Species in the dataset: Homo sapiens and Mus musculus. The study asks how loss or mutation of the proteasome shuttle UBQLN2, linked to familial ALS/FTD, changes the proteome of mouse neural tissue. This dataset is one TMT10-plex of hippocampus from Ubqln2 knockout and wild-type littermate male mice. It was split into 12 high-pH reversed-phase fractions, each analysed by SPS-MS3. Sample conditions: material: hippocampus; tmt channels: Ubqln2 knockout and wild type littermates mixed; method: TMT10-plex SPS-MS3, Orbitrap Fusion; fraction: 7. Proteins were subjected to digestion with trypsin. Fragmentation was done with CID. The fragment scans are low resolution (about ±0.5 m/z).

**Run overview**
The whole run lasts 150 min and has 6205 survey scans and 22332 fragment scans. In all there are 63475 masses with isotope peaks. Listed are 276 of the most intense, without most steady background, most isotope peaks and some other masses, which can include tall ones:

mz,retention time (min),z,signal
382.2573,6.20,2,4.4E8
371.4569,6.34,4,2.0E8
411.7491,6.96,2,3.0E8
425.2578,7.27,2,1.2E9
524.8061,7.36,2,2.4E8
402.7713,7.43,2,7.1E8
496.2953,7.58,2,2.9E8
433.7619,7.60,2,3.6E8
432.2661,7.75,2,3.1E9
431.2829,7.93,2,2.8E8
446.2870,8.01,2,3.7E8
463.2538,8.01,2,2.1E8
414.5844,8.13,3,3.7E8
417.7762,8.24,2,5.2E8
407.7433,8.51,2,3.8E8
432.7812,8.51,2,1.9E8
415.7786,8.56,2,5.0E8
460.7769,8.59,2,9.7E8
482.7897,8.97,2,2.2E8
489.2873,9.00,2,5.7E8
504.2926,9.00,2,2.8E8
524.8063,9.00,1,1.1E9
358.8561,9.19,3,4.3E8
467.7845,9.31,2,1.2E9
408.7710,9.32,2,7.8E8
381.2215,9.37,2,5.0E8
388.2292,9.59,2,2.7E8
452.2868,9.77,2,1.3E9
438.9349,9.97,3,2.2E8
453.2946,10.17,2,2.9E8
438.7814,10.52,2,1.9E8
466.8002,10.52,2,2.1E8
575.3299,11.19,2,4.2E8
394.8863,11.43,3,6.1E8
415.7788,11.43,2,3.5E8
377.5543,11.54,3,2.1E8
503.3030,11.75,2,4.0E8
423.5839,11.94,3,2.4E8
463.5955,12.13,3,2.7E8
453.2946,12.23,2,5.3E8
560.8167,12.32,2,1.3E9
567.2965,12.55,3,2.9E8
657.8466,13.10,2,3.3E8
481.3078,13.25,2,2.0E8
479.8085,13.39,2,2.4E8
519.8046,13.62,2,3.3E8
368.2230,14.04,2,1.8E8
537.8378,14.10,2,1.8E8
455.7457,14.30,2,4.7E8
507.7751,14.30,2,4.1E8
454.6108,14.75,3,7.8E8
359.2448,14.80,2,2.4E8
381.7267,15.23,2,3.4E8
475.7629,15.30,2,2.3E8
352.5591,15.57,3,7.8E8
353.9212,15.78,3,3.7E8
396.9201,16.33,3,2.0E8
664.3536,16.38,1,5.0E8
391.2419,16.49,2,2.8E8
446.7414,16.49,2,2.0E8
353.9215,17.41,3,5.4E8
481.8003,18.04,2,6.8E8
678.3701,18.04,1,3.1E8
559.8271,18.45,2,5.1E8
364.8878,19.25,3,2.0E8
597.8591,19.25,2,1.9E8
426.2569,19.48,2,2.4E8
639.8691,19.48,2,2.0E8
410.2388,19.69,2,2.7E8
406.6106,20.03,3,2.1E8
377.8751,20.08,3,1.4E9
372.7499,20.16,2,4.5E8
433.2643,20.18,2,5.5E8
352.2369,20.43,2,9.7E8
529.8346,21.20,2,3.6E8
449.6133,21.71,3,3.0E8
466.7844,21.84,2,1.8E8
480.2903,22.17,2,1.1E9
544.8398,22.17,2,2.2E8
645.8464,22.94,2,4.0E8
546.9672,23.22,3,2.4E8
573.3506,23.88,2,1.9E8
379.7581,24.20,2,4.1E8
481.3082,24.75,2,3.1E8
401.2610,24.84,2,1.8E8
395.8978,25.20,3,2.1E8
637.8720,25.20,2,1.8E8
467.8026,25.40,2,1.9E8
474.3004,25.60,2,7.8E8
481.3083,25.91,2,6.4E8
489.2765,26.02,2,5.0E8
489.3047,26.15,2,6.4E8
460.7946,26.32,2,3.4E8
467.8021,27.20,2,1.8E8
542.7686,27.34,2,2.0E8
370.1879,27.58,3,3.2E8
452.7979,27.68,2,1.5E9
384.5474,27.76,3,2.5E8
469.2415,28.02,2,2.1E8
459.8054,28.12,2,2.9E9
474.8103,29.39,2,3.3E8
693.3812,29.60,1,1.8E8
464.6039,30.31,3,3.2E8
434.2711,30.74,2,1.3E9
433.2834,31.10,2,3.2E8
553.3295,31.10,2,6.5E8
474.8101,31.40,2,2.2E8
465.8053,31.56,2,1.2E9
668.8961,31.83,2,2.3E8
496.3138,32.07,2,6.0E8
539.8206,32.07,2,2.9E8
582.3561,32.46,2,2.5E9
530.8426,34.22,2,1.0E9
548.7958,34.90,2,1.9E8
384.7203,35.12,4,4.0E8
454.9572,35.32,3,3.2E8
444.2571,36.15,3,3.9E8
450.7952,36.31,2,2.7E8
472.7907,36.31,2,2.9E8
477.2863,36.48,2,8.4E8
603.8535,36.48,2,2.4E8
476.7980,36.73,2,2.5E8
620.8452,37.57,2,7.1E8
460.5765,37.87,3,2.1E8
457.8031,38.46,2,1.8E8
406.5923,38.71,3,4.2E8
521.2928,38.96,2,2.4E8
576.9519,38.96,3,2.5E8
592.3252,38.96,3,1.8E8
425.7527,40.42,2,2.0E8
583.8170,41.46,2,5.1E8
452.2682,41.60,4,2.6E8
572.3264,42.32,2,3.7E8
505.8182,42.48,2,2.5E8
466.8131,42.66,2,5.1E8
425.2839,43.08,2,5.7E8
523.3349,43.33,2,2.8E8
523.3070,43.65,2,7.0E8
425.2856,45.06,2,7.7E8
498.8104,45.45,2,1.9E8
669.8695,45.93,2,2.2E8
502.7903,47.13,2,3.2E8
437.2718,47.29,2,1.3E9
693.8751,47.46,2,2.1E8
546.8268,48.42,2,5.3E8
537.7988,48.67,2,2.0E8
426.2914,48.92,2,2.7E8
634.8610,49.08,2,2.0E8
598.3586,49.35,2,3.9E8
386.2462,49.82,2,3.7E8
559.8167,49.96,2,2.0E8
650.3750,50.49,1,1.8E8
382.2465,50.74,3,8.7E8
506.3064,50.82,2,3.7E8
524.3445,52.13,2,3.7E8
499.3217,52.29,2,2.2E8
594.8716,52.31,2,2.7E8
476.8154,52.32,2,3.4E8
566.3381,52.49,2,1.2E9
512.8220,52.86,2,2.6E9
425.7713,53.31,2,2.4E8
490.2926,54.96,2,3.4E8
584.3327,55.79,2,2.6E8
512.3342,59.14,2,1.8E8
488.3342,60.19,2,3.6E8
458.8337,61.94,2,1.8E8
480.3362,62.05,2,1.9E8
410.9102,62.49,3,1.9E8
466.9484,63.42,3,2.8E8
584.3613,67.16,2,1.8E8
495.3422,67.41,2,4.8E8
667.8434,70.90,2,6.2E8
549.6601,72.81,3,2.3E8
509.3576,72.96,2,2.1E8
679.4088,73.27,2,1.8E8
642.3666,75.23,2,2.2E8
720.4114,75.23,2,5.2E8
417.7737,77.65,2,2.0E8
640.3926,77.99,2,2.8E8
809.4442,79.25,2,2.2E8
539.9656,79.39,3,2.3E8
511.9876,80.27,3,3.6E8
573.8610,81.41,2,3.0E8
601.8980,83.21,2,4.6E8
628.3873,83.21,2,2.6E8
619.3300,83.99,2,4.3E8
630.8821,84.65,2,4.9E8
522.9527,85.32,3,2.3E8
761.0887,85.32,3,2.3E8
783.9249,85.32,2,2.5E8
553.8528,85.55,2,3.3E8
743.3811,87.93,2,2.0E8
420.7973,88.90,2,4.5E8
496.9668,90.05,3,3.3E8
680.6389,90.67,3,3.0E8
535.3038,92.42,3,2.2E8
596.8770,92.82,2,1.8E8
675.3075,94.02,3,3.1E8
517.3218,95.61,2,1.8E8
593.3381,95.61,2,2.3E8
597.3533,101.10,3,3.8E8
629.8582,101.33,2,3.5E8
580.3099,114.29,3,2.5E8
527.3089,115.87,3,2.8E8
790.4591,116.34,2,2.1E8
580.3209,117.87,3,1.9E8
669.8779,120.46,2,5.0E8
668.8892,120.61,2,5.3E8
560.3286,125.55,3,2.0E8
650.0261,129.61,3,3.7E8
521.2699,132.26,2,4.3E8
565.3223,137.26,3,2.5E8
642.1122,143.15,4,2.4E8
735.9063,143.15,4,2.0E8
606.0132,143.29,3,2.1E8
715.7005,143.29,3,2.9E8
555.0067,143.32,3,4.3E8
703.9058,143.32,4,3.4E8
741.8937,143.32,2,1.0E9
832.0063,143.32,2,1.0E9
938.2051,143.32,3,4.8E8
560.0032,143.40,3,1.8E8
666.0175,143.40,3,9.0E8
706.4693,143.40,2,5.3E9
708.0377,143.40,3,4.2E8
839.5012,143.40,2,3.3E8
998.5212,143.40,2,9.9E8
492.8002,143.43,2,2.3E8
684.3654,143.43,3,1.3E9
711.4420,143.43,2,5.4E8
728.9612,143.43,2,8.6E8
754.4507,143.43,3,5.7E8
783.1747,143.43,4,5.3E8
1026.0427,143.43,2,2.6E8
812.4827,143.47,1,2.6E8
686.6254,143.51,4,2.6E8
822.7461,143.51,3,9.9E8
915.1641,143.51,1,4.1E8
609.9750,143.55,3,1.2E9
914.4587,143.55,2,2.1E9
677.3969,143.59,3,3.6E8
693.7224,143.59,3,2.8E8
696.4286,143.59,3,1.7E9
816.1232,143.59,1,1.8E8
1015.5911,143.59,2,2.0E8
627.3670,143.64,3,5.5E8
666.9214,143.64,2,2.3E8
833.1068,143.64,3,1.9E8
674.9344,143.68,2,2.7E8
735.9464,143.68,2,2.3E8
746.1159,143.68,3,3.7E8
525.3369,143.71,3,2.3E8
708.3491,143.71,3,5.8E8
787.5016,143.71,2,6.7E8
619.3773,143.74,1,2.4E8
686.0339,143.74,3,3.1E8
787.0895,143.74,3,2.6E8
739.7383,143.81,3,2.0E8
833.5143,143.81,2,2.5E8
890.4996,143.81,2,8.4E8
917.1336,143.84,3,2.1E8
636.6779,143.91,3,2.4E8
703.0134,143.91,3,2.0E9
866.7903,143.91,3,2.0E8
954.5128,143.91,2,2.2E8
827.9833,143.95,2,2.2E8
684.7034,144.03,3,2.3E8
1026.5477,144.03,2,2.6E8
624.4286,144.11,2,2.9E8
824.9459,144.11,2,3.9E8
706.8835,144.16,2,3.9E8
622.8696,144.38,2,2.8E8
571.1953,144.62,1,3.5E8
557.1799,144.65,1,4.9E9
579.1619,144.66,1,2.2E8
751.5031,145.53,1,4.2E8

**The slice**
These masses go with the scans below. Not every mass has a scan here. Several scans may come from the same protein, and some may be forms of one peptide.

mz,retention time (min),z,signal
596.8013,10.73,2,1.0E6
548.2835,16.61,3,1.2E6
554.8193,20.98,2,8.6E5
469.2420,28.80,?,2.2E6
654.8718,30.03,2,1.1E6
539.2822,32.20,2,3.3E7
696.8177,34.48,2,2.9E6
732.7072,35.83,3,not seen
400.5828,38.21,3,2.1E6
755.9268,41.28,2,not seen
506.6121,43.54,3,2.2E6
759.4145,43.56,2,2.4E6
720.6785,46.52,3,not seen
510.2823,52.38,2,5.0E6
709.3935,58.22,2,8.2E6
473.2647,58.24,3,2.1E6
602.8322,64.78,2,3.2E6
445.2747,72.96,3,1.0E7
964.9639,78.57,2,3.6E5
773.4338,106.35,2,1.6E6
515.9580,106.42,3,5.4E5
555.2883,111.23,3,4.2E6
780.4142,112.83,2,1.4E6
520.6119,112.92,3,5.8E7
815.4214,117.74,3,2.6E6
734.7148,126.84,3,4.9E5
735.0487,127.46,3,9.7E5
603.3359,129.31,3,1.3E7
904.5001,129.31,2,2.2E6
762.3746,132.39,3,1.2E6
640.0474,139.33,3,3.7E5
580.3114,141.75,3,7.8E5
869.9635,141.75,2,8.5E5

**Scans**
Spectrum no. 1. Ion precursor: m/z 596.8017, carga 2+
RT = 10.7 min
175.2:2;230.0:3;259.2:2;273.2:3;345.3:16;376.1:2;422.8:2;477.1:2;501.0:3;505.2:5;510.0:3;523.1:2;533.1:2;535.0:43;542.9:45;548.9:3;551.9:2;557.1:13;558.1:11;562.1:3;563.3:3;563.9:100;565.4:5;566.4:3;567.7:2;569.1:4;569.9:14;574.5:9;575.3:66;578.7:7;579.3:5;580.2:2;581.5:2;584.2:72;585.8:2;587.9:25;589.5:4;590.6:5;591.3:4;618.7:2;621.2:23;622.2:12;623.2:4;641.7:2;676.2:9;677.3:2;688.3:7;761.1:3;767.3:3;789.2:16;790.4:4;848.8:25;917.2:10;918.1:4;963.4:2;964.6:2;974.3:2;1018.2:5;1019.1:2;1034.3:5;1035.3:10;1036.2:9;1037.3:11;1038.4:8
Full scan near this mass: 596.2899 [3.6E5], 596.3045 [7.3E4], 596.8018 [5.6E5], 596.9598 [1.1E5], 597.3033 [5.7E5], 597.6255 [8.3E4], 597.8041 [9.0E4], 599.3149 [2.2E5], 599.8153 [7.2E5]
Fragment assignments: 175.2: y1, 345.3: b1, 477.1: a2, 505.2: b2, 557.1: y5-17, 562.1: b3, 574.5: y5, 587.9: precursor-18^2, 676.2: b5, 677.3: b5 M+1, 688.3: y7, 789.2: b6, 790.4: b6 M+1, 917.2: b7, 918.1: b7 M+1
Match: [TMT6plex]-DC[Carbamidomethyl]GGGLQTR (0.99)

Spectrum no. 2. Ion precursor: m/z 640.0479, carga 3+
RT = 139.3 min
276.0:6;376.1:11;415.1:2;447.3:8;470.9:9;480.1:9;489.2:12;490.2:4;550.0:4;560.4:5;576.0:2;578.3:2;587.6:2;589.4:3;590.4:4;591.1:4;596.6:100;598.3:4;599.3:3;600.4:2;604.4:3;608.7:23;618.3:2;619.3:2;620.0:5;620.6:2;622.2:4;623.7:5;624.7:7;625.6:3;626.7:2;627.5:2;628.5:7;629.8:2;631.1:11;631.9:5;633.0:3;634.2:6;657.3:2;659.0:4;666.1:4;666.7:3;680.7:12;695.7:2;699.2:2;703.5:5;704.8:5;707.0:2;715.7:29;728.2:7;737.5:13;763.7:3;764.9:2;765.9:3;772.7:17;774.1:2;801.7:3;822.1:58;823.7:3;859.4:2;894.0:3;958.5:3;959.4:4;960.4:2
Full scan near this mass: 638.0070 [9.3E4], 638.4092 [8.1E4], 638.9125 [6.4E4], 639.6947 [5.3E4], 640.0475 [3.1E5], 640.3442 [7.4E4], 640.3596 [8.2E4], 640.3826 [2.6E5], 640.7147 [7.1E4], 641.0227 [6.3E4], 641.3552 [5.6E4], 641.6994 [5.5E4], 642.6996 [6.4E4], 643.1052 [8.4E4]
Fragment assignments: 470.9: b7-18^2, 480.1: b7^2, 489.2: y2, 490.2: y2 M+1, 608.7: b9^2, 703.5: y4, 715.7: b11^2, 859.4: b6, 958.5: b7
Match: [TMT6plex]-TLSQLSVQEDVK[TMT6plex]I (0.90)

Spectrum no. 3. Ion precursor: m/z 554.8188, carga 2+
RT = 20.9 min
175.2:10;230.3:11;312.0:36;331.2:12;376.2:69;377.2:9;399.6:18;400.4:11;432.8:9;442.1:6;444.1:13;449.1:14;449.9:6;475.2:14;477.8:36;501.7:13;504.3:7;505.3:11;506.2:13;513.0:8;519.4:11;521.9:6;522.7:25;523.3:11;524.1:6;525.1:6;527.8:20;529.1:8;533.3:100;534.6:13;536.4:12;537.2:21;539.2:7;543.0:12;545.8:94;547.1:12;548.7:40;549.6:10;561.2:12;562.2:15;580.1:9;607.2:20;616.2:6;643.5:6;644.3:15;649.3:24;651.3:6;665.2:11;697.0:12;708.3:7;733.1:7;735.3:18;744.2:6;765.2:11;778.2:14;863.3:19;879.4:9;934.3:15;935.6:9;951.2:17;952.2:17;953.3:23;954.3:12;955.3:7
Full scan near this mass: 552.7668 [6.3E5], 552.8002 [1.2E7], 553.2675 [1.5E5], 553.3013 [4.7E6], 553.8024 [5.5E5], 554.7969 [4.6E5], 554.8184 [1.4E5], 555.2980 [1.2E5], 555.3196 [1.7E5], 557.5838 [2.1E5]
Fragment assignments: 331.2: b1, 444.1: b2, 545.8: precursor-18^2, 607.2: b3, 665.2: y5, 735.3: b4, 778.2: y6, 863.3: b5, 934.3: b6
Match: [TMT6plex]-TLYQQAR (0.80)

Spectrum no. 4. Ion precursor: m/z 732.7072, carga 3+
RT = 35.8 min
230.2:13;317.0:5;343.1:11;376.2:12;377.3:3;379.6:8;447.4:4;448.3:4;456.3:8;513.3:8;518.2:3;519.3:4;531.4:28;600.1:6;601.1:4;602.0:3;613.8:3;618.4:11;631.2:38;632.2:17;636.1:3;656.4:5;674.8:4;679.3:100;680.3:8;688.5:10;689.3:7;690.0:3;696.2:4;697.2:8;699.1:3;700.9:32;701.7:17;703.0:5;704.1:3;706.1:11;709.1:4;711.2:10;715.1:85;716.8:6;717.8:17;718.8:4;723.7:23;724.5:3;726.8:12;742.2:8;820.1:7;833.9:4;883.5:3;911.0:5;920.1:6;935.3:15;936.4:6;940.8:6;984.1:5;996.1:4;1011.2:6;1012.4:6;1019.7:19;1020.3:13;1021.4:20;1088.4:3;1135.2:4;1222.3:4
Fragment assignments: 376.2: y1, 377.3: y1 M+1, 513.3: b3-18, 531.4: b3, 618.4: b4, 631.2: y9^2, 711.2: b12-18^2, 726.8: precursor-18^3, 911.0: b15^2, 935.3: b7, 936.4: b7 M+1, 940.8: y15^2
Match: [TMT6plex]-SLTSSDDAESSEPERK[TMT6plex] (0.99)

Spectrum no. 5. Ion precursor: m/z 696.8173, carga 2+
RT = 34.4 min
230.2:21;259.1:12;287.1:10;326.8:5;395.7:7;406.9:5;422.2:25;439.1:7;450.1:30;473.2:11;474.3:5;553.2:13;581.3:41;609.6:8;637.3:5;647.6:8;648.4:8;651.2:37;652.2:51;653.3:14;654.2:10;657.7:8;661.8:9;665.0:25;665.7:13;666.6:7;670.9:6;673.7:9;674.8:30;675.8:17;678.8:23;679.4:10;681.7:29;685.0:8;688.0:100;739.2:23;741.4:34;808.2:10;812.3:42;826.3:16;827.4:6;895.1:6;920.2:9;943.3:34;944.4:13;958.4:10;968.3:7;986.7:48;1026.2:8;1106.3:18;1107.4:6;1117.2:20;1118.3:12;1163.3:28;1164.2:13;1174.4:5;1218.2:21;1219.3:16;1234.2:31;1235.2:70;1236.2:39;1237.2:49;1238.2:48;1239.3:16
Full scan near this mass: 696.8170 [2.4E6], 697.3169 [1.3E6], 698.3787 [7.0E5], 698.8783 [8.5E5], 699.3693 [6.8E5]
Fragment assignments: 259.1: a1, 287.1: b1, 422.2: a2, 450.1: b2, 553.2: a3, 581.3: b3, 637.3: y5-17, 652.2: b4, 653.3: b4 M+1, 688.0: precursor-18^2, 739.2: b5, 741.4: y6, 808.2: b6-18, 812.3: y7, 826.3: b6, 827.4: b6 M+1, 943.3: y8, 944.4: y8 M+1, 968.3: b7-18, 1106.3: y9, 1107.4: y9 M+1, 1117.2: b8, 1118.3: b8 M+1
Match: [TMT6plex]-GYMASSC[Carbamidomethyl]MTR (0.99)

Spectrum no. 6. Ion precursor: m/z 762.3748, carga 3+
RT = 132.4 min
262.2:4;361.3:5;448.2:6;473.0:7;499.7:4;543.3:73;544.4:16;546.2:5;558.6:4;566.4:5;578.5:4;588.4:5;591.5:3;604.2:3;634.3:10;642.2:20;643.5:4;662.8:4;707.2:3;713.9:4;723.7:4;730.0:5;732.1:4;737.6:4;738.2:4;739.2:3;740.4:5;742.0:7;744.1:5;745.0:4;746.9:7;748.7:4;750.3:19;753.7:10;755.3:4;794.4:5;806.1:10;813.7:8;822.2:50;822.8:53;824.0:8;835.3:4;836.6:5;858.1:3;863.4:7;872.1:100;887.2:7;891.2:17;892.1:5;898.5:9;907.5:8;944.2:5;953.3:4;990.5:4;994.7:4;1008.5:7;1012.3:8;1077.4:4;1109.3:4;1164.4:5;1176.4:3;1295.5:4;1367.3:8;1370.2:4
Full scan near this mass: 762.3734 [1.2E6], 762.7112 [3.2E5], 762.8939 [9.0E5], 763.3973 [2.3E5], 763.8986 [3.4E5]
Fragment assignments: 262.2: y2, 543.3: y5, 544.4: y5 M+1, 642.2: y6, 740.4: y13^2, 755.3: y7-18, 806.1: b5, 813.7: b12-18^2 or b12-17^2, 822.8: b12^2, 872.1: b13^2, 907.5: b6, 990.5: b7-18, 1008.5: b7, 1012.3: b16^2, 1109.3: b8, 1176.4: y10
Match: [TMT6plex]-SFDNLTTTC[Carbamidomethyl]ENMVPLASR (0.90)

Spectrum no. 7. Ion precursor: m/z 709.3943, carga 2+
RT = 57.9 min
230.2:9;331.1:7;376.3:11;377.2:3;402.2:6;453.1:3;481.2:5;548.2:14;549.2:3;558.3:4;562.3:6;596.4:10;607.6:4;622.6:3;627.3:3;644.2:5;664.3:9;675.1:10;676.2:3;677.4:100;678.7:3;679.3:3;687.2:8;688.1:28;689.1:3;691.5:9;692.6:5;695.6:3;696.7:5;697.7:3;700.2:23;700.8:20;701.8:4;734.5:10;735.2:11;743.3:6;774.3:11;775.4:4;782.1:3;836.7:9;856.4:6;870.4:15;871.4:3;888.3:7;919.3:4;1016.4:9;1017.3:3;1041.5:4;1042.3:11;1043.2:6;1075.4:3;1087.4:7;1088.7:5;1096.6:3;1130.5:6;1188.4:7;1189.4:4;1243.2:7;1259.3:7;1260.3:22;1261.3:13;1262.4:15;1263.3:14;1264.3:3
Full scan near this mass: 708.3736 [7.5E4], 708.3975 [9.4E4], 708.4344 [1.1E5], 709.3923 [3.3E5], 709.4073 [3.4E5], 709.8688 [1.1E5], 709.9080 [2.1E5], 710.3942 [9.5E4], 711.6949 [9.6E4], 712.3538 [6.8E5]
Fragment assignments: 331.1: b1, 644.2: y5, 675.1: b4, 676.2: b4 M+1, 700.2: precursor-18^2, 743.3: y6, 774.3: b5, 775.4: b5 M+1, 856.4: y7, 870.4: b6-18, 888.3: b6, 1016.4: y8 or b7, 1087.4: y9, 1130.5: b8
Match: [TMT6plex]-TAC[Carbamidomethyl]LVNQNLR (0.99)

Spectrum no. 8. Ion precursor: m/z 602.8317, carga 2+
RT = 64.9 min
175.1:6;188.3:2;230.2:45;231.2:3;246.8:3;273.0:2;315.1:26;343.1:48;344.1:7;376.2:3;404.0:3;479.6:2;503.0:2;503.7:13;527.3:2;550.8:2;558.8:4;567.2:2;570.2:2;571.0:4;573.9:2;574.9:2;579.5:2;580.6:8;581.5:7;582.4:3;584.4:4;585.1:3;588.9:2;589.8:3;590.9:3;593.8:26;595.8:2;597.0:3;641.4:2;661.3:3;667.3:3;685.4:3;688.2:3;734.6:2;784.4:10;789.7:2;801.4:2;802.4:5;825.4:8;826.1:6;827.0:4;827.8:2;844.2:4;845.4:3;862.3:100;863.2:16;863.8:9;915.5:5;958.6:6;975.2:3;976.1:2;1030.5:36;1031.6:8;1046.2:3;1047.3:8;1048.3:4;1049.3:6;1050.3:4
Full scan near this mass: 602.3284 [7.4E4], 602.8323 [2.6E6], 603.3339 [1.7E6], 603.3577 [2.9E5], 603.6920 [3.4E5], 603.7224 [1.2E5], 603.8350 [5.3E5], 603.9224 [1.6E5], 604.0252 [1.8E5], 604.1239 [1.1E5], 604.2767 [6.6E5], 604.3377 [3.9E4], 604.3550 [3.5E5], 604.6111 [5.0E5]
Fragment assignments: 175.1: y1, 315.1: a1, 343.1: b1, 404.0: y3-17, 527.3: b3, 584.4: b4, 593.8: precursor-18^2, 661.3: y6-17, 667.3: b5-18, 685.4: b5, 784.4: b6, 862.3: y8, 863.2: y8 M+1, 915.5: b7, 1030.5: b8, 1031.6: b8 M+1
Match: [TMT6plex]-LPSGTVMDR (0.99)

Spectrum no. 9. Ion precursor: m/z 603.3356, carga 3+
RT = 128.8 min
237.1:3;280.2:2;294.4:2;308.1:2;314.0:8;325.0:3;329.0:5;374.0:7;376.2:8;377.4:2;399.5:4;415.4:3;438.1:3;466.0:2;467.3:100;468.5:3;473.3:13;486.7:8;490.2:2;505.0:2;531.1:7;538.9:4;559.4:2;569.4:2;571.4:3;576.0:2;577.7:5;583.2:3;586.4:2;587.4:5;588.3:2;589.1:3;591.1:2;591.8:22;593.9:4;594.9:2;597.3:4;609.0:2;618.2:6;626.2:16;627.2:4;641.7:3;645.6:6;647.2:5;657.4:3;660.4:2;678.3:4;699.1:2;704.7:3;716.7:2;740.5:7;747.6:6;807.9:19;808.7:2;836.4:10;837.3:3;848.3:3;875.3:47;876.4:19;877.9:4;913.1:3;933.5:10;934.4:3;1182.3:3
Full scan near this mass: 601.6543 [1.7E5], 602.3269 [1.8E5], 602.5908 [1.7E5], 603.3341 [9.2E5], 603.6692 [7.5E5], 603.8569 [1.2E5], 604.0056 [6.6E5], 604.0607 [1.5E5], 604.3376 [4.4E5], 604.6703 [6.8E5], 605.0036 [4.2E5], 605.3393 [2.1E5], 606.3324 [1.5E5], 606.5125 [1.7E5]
Fragment assignments: 329.0: y3, 467.3: y9^2, 486.7: b7^2, 591.8: b9^2, 618.2: b4, 626.2: y6, 627.2: y6 M+1, 740.5: b12^2, 836.4: y8, 837.3: y8 M+1, 875.3: b6, 876.4: b6 M+1, 933.5: y9, 934.4: y9 M+1
Match: [TMT6plex]-AFGLEQPPLPEAPGR (0.99)

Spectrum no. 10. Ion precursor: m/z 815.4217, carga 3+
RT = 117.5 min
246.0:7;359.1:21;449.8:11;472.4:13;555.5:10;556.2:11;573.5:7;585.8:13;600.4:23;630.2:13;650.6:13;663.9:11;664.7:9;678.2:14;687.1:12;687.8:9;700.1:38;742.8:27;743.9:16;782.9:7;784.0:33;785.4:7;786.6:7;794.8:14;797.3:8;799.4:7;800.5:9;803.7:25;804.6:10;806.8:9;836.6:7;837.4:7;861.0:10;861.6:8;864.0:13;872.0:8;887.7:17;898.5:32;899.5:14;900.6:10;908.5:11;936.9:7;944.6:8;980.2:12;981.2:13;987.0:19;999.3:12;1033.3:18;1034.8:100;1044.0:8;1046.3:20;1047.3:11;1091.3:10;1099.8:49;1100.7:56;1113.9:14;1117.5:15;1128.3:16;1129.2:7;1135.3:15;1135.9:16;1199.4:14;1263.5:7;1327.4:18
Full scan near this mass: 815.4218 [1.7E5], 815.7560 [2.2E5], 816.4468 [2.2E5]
Fragment assignments: 246.0: y2, 359.1: y3, 556.2: y5-17, 630.2: y6, 687.1: y7, 700.1: b11^2, 799.4: b5, 898.5: b6, 899.5: b6 M+1, 987.0: b17^2, 999.3: b7, 1034.8: b18-18^2, 1046.3: y10, 1047.3: y10 M+1, 1099.8: b19^2, 1117.5: y11, 1128.3: b8, 1129.2: b8 M+1, 1135.9: b20^2, 1199.4: b9, 1327.4: b10
Match: [TMT6plex]-NVQLDVTEAQADDEGGTLIAR (0.99)

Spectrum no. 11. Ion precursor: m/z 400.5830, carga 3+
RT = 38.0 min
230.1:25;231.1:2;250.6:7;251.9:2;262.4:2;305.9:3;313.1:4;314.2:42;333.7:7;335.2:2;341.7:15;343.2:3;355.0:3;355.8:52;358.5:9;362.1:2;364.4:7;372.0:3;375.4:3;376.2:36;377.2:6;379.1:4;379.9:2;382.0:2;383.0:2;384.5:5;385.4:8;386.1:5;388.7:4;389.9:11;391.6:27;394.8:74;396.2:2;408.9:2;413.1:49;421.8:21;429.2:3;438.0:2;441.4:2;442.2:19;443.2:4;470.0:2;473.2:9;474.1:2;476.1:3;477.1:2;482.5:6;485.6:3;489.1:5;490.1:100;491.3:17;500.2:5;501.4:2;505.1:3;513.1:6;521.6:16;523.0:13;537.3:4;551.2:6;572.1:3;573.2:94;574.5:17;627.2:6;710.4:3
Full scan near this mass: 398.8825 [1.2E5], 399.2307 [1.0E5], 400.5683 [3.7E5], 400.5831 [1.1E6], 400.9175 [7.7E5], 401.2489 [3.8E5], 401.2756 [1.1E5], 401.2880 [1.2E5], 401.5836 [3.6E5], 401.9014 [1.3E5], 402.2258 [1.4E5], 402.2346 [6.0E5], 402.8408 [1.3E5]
Fragment assignments: none
Match: no confident match

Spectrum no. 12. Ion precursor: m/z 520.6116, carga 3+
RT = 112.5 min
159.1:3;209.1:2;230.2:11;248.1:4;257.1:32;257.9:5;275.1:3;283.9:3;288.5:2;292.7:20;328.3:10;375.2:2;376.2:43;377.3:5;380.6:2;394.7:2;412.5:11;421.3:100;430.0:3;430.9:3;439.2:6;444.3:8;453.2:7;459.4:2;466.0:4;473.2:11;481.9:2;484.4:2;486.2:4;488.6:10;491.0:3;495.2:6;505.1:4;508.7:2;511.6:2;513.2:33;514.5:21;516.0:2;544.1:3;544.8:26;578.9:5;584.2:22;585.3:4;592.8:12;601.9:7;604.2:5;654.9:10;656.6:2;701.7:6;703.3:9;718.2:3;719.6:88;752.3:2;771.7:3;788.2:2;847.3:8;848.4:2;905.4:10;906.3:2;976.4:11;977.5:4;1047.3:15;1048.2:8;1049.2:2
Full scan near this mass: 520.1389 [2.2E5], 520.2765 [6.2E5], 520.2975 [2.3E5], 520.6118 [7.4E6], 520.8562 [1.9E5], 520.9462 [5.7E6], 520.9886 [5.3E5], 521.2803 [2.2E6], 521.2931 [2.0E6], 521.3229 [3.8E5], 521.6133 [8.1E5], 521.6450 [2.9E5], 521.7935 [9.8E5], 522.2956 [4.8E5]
Fragment assignments: 159.1: imm(W), 257.1: y2^2, 292.7: y3^2, 328.3: y4^2, 376.2: y1, 377.3: y1 M+1, 421.3: y5^2, 444.3: b5-18^2, 453.2: b5^2, 473.2: b2, 488.6: b6^2, 495.2: y2-18, 513.2: y2, 514.5: precursor-18^3, 544.8: y7^2, 584.2: y3, 585.3: y3 M+1, 592.8: b8^2, 604.2: b3, 905.4: b5, 906.3: b5 M+1, 976.4: b6, 977.5: b6 M+1, 1047.3: b7, 1048.2: b7 M+1
Match: [TMT6plex]-GWMDWAAHK[TMT6plex] (0.99)

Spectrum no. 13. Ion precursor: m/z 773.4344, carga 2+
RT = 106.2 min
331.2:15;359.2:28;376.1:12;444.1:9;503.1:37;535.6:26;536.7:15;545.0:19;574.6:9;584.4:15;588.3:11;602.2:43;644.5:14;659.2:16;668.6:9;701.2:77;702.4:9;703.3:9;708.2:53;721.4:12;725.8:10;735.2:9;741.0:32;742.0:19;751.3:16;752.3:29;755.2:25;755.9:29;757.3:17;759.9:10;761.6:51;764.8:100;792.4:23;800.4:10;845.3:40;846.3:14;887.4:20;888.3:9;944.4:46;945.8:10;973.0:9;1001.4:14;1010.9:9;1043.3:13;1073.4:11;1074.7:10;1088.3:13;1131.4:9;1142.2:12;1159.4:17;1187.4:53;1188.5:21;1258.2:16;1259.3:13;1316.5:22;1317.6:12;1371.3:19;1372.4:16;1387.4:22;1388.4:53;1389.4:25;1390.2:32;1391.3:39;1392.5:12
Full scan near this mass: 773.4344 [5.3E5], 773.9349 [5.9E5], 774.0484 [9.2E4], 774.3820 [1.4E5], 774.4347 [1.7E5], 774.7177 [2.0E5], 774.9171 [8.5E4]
Fragment assignments: 359.2: b1, 503.1: b3, 602.2: b4, 659.2: y6, 701.2: b5, 845.3: y7, 846.3: y7 M+1, 887.4: b6, 888.3: b6 M+1, 944.4: y8, 1001.4: b7, 1043.3: y9, 1088.3: b8, 1131.4: a9, 1159.4: b9, 1187.4: y11, 1188.5: y11 M+1
Match: [TMT6plex]-EGSVVWNSAVLR (0.99)

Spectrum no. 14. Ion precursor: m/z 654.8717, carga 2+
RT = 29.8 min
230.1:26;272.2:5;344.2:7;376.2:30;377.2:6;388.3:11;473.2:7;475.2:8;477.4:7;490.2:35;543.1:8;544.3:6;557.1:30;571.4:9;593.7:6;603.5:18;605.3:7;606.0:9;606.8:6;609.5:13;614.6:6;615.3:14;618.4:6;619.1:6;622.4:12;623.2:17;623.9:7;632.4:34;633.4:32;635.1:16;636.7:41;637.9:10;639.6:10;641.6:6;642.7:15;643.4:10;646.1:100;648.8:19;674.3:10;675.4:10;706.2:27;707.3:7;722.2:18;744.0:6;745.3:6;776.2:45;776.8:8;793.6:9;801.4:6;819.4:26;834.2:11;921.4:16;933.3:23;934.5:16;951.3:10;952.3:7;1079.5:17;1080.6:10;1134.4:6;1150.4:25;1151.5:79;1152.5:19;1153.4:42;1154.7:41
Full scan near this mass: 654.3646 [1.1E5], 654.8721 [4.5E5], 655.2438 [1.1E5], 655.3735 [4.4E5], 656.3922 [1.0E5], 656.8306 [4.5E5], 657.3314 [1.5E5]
Fragment assignments: 376.2: y1, 377.2: y1 M+1, 473.2: y2-17, 475.2: b3, 490.2: y2, 635.1: b4, 646.1: precursor-18^2, 674.3: y4, 706.2: b5, 707.3: b5 M+1, 801.4: b6-18, 819.4: b6, 834.2: y5, 921.4: y6, 933.3: b7
Match: [TMT6plex]-GTSC[Carbamidomethyl]AINK[TMT6plex] (0.99)

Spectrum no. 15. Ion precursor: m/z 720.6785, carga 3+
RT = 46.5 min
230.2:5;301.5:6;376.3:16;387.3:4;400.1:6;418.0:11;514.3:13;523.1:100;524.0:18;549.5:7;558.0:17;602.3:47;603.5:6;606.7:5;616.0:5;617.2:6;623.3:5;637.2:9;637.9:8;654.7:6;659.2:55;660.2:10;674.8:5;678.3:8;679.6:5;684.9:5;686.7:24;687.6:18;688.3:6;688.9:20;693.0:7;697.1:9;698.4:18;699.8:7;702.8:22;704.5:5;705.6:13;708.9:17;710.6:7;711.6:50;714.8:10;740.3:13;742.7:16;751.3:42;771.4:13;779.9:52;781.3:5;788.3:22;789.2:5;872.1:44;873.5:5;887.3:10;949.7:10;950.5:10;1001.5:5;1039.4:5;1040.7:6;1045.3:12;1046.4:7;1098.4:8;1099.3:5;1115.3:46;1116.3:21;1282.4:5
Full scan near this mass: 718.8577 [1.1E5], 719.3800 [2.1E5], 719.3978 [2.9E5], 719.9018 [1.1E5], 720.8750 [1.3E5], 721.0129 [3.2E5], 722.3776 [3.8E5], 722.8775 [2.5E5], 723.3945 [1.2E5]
Fragment assignments: 301.5: y3^2, 376.3: y1, 400.1: b3-18, 418.0: b3, 523.1: y7^2, 558.0: b10^2, 602.3: y3, 606.7: b11^2, 637.2: y10^2, 659.2: y4, 660.2: y4 M+1, 686.7: b12^2, 710.6: y11^2, 714.8: precursor-18^3, 740.3: b6, 742.7: b13-17^2 or b13-18^2, 751.3: b13^2, 779.9: b14^2, 788.3: y5, 789.2: y5 M+1, 872.1: y14^2, 887.3: b7, 949.7: y15^2, 1001.5: b9, 1045.3: y7, 1046.4: y7 M+1, 1098.4: b10-17, 1099.3: b10-17 M+1, 1115.3: b10, 1116.3: b10 M+1
Match: TC[Carbamidomethyl]RPPQFGGNPC[Carbamidomethyl]EGPEK[TMT6plex] (0.99)

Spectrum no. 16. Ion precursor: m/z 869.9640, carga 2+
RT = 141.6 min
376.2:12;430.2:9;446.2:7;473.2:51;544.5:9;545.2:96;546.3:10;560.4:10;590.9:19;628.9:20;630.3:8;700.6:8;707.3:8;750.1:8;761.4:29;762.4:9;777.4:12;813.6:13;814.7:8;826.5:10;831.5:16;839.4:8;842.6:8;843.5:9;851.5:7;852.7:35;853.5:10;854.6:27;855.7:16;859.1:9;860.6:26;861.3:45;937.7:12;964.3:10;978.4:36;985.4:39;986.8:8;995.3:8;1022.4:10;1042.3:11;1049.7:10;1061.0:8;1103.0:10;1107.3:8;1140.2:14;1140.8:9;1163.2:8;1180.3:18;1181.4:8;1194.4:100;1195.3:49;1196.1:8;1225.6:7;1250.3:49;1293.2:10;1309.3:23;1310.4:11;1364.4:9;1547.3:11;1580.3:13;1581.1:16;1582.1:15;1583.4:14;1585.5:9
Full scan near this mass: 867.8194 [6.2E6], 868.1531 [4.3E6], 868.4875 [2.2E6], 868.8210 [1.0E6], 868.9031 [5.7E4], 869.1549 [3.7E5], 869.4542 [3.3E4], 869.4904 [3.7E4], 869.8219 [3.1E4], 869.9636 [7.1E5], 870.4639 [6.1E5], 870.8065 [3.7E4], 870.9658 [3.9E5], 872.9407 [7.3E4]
Fragment assignments: 430.2: b2, 446.2: y4, 545.2: b3, 546.3: b3 M+1, 630.3: y6, 761.4: b5, 762.4: b5 M+1, 831.5: y8, 861.3: precursor-18^2, 978.4: y9, 995.3: b7, 1107.3: y10, 1163.2: b9-17, 1180.3: b9, 1181.4: b9 M+1, 1194.4: y11, 1195.3: y11 M+1, 1309.3: y12, 1310.4: y12 M+1, 1364.4: b11
Match: [TMT6plex]-SIDSEFSNAIASIR (0.99)

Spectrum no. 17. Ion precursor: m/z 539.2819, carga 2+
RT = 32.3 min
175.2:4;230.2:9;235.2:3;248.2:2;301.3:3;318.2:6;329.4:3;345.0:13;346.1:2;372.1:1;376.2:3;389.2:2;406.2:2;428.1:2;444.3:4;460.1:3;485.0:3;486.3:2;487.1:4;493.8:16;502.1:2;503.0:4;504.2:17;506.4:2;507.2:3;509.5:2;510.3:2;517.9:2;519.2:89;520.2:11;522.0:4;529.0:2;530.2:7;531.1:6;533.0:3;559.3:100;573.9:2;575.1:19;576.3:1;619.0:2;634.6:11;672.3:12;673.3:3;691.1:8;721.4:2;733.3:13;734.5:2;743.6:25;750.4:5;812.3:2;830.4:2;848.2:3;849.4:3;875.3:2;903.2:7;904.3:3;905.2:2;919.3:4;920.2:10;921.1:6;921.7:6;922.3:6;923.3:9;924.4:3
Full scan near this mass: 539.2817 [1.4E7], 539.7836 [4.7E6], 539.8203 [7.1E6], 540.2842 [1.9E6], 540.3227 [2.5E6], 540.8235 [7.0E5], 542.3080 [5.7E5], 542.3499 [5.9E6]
Fragment assignments: 175.2: y1, 345.0: b1, 444.3: b2, 502.1: y4-17, 519.2: y4, 520.2: y4 M+1, 559.3: b3, 672.3: b4, 673.3: b4 M+1, 733.3: y6, 743.6: b5, 875.3: a6, 903.2: b6, 904.3: b6 M+1
Match: [TMT6plex]-DVDLAC[Carbamidomethyl]R (0.60) / [TMT6plex]-DVDIAC[Carbamidomethyl]R (0.40)
Mass alone cannot separate the I and L versions.

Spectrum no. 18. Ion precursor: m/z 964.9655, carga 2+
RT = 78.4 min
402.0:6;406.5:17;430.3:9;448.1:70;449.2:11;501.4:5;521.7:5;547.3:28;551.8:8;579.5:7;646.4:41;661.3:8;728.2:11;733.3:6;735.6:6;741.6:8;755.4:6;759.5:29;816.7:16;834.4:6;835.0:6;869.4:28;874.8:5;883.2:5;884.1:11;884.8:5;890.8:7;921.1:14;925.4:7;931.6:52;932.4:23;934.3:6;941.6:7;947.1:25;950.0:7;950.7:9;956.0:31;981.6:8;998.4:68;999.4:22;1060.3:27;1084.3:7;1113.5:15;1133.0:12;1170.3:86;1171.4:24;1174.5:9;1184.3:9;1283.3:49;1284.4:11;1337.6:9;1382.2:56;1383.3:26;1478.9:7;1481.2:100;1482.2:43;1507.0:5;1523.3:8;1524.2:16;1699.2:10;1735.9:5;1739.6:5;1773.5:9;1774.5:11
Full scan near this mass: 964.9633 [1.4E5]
Fragment assignments: none
Match: unidentified

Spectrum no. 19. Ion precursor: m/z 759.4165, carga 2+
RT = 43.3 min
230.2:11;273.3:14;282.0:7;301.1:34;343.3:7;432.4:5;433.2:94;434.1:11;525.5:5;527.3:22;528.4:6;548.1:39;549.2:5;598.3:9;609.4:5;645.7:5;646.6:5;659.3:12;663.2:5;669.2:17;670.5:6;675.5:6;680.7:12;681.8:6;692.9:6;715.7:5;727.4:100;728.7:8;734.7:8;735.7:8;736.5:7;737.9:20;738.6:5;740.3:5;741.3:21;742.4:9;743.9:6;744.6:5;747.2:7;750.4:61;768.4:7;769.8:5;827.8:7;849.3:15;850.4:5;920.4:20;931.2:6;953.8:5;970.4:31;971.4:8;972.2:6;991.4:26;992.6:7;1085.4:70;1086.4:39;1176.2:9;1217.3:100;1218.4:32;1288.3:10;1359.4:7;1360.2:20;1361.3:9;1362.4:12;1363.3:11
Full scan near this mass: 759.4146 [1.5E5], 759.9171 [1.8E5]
Fragment assignments: 301.1: b1, 433.2: y2, 434.1: y2 M+1, 527.3: b3, 528.4: b3 M+1, 548.1: y3, 549.2: y3 M+1, 598.3: b4, 609.4: y10^2, 663.2: y4, 669.2: b5, 740.3: a6, 768.4: b6, 849.3: y6, 850.4: y6 M+1, 920.4: y7, 970.4: b8, 971.4: b8 M+1, 991.4: y8, 1085.4: b9, 1086.4: b9 M+1, 1217.3: y10, 1218.4: y10 M+1
Match: [TMT6plex]-APEAAVSDDGK[TMT6plex] (0.99)

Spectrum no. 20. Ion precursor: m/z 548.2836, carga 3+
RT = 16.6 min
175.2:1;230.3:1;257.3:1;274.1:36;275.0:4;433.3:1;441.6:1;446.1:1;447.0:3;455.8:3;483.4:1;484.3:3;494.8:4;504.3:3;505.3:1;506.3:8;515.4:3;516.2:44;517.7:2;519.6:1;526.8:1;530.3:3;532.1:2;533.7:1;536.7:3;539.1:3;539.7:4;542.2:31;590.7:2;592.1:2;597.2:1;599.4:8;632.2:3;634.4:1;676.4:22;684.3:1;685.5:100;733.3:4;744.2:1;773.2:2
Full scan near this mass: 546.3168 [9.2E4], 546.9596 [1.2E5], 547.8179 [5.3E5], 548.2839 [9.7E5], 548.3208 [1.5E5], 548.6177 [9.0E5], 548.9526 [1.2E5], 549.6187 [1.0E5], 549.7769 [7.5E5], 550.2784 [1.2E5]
Fragment assignments: 274.1: y2, 455.8: b7^2, 506.3: b8^2, 599.4: b10^2, 632.2: y6, 676.4: b12-18^2, 685.5: b12^2, 733.3: y7, 773.2: b6
Match: [TMT6plex]-QSGLASHTAN[Deamidated]GDVR (0.85)

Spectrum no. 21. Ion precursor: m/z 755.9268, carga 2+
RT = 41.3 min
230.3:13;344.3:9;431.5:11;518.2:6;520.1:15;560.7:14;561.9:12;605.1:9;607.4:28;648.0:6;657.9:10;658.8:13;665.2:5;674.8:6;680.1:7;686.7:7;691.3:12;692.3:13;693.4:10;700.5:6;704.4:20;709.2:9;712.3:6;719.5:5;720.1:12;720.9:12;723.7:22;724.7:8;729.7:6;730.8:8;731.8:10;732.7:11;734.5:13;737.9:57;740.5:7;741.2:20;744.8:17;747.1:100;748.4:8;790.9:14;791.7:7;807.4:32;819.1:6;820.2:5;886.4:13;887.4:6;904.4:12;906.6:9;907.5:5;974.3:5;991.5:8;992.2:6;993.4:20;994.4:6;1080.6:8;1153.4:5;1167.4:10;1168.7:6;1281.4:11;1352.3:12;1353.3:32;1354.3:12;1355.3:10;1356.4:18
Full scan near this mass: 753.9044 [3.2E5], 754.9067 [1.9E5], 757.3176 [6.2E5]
Fragment assignments: 344.3: b1, 518.2: b3, 520.1: y3, 605.1: b4, 607.4: y4, 704.4: b5, 720.1: y5, 747.1: precursor-18^2, 807.4: y6, 886.4: b7-18, 904.4: b7, 906.6: y7, 907.5: y7 M+1, 974.3: b8-17, 991.5: b8, 993.4: y8, 994.4: y8 M+1, 1080.6: y9, 1167.4: y10
Match: [TMT6plex]-NSSSVSLSSGK[TMT6plex] (0.99)

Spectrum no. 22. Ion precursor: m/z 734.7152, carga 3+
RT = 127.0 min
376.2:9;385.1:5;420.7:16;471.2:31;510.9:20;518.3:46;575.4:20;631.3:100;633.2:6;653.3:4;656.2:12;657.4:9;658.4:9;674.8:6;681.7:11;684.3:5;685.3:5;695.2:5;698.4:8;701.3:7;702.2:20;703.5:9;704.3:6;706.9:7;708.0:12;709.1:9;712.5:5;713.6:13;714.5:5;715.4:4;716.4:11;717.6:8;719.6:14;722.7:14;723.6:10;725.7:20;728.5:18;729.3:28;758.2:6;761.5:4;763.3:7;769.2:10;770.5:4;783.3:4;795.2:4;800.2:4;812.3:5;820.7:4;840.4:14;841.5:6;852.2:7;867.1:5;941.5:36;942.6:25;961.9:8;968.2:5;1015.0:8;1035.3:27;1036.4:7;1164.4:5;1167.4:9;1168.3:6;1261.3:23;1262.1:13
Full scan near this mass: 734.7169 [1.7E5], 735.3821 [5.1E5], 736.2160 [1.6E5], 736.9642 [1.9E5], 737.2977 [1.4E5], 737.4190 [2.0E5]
Fragment assignments: 420.7: b6^2, 471.2: b7^2, 518.3: y10^2, 575.4: b9-18^2, 631.3: y12^2, 656.2: b4, 681.7: y13^2, 695.2: y6, 769.2: b5, 840.4: b6, 841.5: b6 M+1, 867.1: y8, 941.5: b7, 942.6: b7 M+1, 961.9: b17-18^2, 1015.0: b18^2, 1035.3: y10, 1036.4: y10 M+1, 1164.4: y11, 1167.4: b9, 1168.3: b9 M+1, 1261.3: y12, 1262.1: y12 M+1
Match: [TMT6plex]-ELLALATPEPAGDC[Carbamidomethyl]SSVSR (0.90)

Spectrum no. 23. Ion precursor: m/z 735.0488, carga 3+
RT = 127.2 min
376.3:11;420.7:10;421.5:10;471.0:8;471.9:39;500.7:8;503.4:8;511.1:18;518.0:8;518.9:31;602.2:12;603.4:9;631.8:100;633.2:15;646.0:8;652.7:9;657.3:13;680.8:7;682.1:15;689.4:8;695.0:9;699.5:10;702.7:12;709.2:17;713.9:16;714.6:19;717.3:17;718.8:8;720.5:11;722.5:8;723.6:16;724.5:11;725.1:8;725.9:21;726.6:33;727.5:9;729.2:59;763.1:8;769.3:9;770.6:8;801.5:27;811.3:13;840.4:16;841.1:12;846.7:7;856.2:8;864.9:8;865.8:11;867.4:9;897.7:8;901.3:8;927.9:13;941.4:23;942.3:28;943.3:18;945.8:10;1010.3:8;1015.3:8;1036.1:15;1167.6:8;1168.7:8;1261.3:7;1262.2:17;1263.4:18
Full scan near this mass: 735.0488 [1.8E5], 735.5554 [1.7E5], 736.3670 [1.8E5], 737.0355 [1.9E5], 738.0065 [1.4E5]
Fragment assignments: 471.9: b2, 682.1: y13^2, 717.3: y14^2, 769.3: b5, 840.4: b6, 865.8: y17^2, 867.4: y8, 941.4: b7, 1167.6: b9, 1261.3: y12
Match: [TMT6plex]-ELLALATPEPAGDC[Carbamidomethyl]SSVSR picked at isotope +1 (0.40)

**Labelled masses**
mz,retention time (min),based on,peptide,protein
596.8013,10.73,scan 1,[TMT6plex]-DC[Carbamidomethyl]GGGLQTR,Adgrb1
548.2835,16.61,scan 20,[TMT6plex]-QSGLASHTAN[Deamidated]GDVR,Rbsn
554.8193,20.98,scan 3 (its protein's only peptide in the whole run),[TMT6plex]-TLYQQAR (uncertain),"Ryr3, if the peptide is right (rests on one peptide)"
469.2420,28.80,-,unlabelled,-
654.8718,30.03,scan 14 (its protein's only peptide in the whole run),[TMT6plex]-GTSC[Carbamidomethyl]AINK[TMT6plex],Fam98c (rests on one peptide)
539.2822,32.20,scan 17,[TMT6plex]-DVDLAC[Carbamidomethyl]R (I or L uncertain),Adgrb1 (or a close relative)
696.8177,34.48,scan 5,[TMT6plex]-GYMASSC[Carbamidomethyl]MTR,Ndrg2
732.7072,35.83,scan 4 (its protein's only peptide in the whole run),[TMT6plex]-SLTSSDDAESSEPERK[TMT6plex],Bod1l (rests on one peptide)
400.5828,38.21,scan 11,unlabelled,-
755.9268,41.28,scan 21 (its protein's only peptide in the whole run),[TMT6plex]-NSSSVSLSSGK[TMT6plex],Slain1 (rests on one peptide)
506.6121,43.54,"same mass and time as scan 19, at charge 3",[TMT6plex]-APEAAVSDDGK[TMT6plex],Nav1
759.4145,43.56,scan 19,[TMT6plex]-APEAAVSDDGK[TMT6plex],Nav1
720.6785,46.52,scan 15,TC[Carbamidomethyl]RPPQFGGNPC[Carbamidomethyl]EGPEK[TMT6plex],Adgrb1
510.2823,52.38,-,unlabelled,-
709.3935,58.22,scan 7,[TMT6plex]-TAC[Carbamidomethyl]LVNQNLR,Thy1
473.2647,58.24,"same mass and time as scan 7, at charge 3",[TMT6plex]-TAC[Carbamidomethyl]LVNQNLR,Thy1
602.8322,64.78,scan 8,[TMT6plex]-LPSGTVMDR,Ube4b
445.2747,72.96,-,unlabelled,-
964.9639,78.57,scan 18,unlabelled,-
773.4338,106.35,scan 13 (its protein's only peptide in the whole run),[TMT6plex]-EGSVVWNSAVLR,CSMD2 (rests on one peptide)
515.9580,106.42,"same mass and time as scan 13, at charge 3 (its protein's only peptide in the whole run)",[TMT6plex]-EGSVVWNSAVLR,CSMD2 (rests on one peptide)
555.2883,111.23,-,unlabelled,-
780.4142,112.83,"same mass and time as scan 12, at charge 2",[TMT6plex]-GWMDWAAHK[TMT6plex],Ndrg2
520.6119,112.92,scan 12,[TMT6plex]-GWMDWAAHK[TMT6plex],Ndrg2
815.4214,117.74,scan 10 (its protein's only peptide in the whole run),[TMT6plex]-NVQLDVTEAQADDEGGTLIAR,Zfyve1 (rests on one peptide)
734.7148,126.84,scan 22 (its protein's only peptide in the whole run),[TMT6plex]-ELLALATPEPAGDC[Carbamidomethyl]SSVSR,Telo2 (rests on one peptide)
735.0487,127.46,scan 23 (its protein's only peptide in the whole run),[TMT6plex]-ELLALATPEPAGDC[Carbamidomethyl]SSVSR picked at isotope +1 (only a guess),"Telo2, if the peptide is right (rests on one peptide)"
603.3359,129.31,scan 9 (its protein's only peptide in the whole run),[TMT6plex]-AFGLEQPPLPEAPGR,Nsmf (rests on one peptide)
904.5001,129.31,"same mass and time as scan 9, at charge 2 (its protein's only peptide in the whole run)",[TMT6plex]-AFGLEQPPLPEAPGR,Nsmf (rests on one peptide)
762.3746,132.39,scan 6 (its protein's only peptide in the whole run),[TMT6plex]-SFDNLTTTC[Carbamidomethyl]ENMVPLASR,Mtmr3 (rests on one peptide)
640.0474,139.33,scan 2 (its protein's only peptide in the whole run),[TMT6plex]-TLSQLSVQEDVK[TMT6plex]I,Acvr1b (rests on one peptide)
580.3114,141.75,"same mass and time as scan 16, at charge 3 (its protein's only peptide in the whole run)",[TMT6plex]-SIDSEFSNAIASIR,Dner (rests on one peptide)
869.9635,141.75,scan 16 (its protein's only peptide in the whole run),[TMT6plex]-SIDSEFSNAIASIR,Dner (rests on one peptide)

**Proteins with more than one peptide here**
- Scans 1, 15 and 17: 3 peptides of Adhesion G protein-coupled receptor B1 (Adgrb1, Q3UHD1). These scans cover residues 276-284, 435-451 and 1228-1234 of its 1582 residues. 1 of the peptides could also come from a close relative.
- Scans 5 and 12: 2 peptides of Protein NDRG2 (Ndrg2, Q9QYG0). These scans cover residues 177-185 and 315-324 of its 371 residues.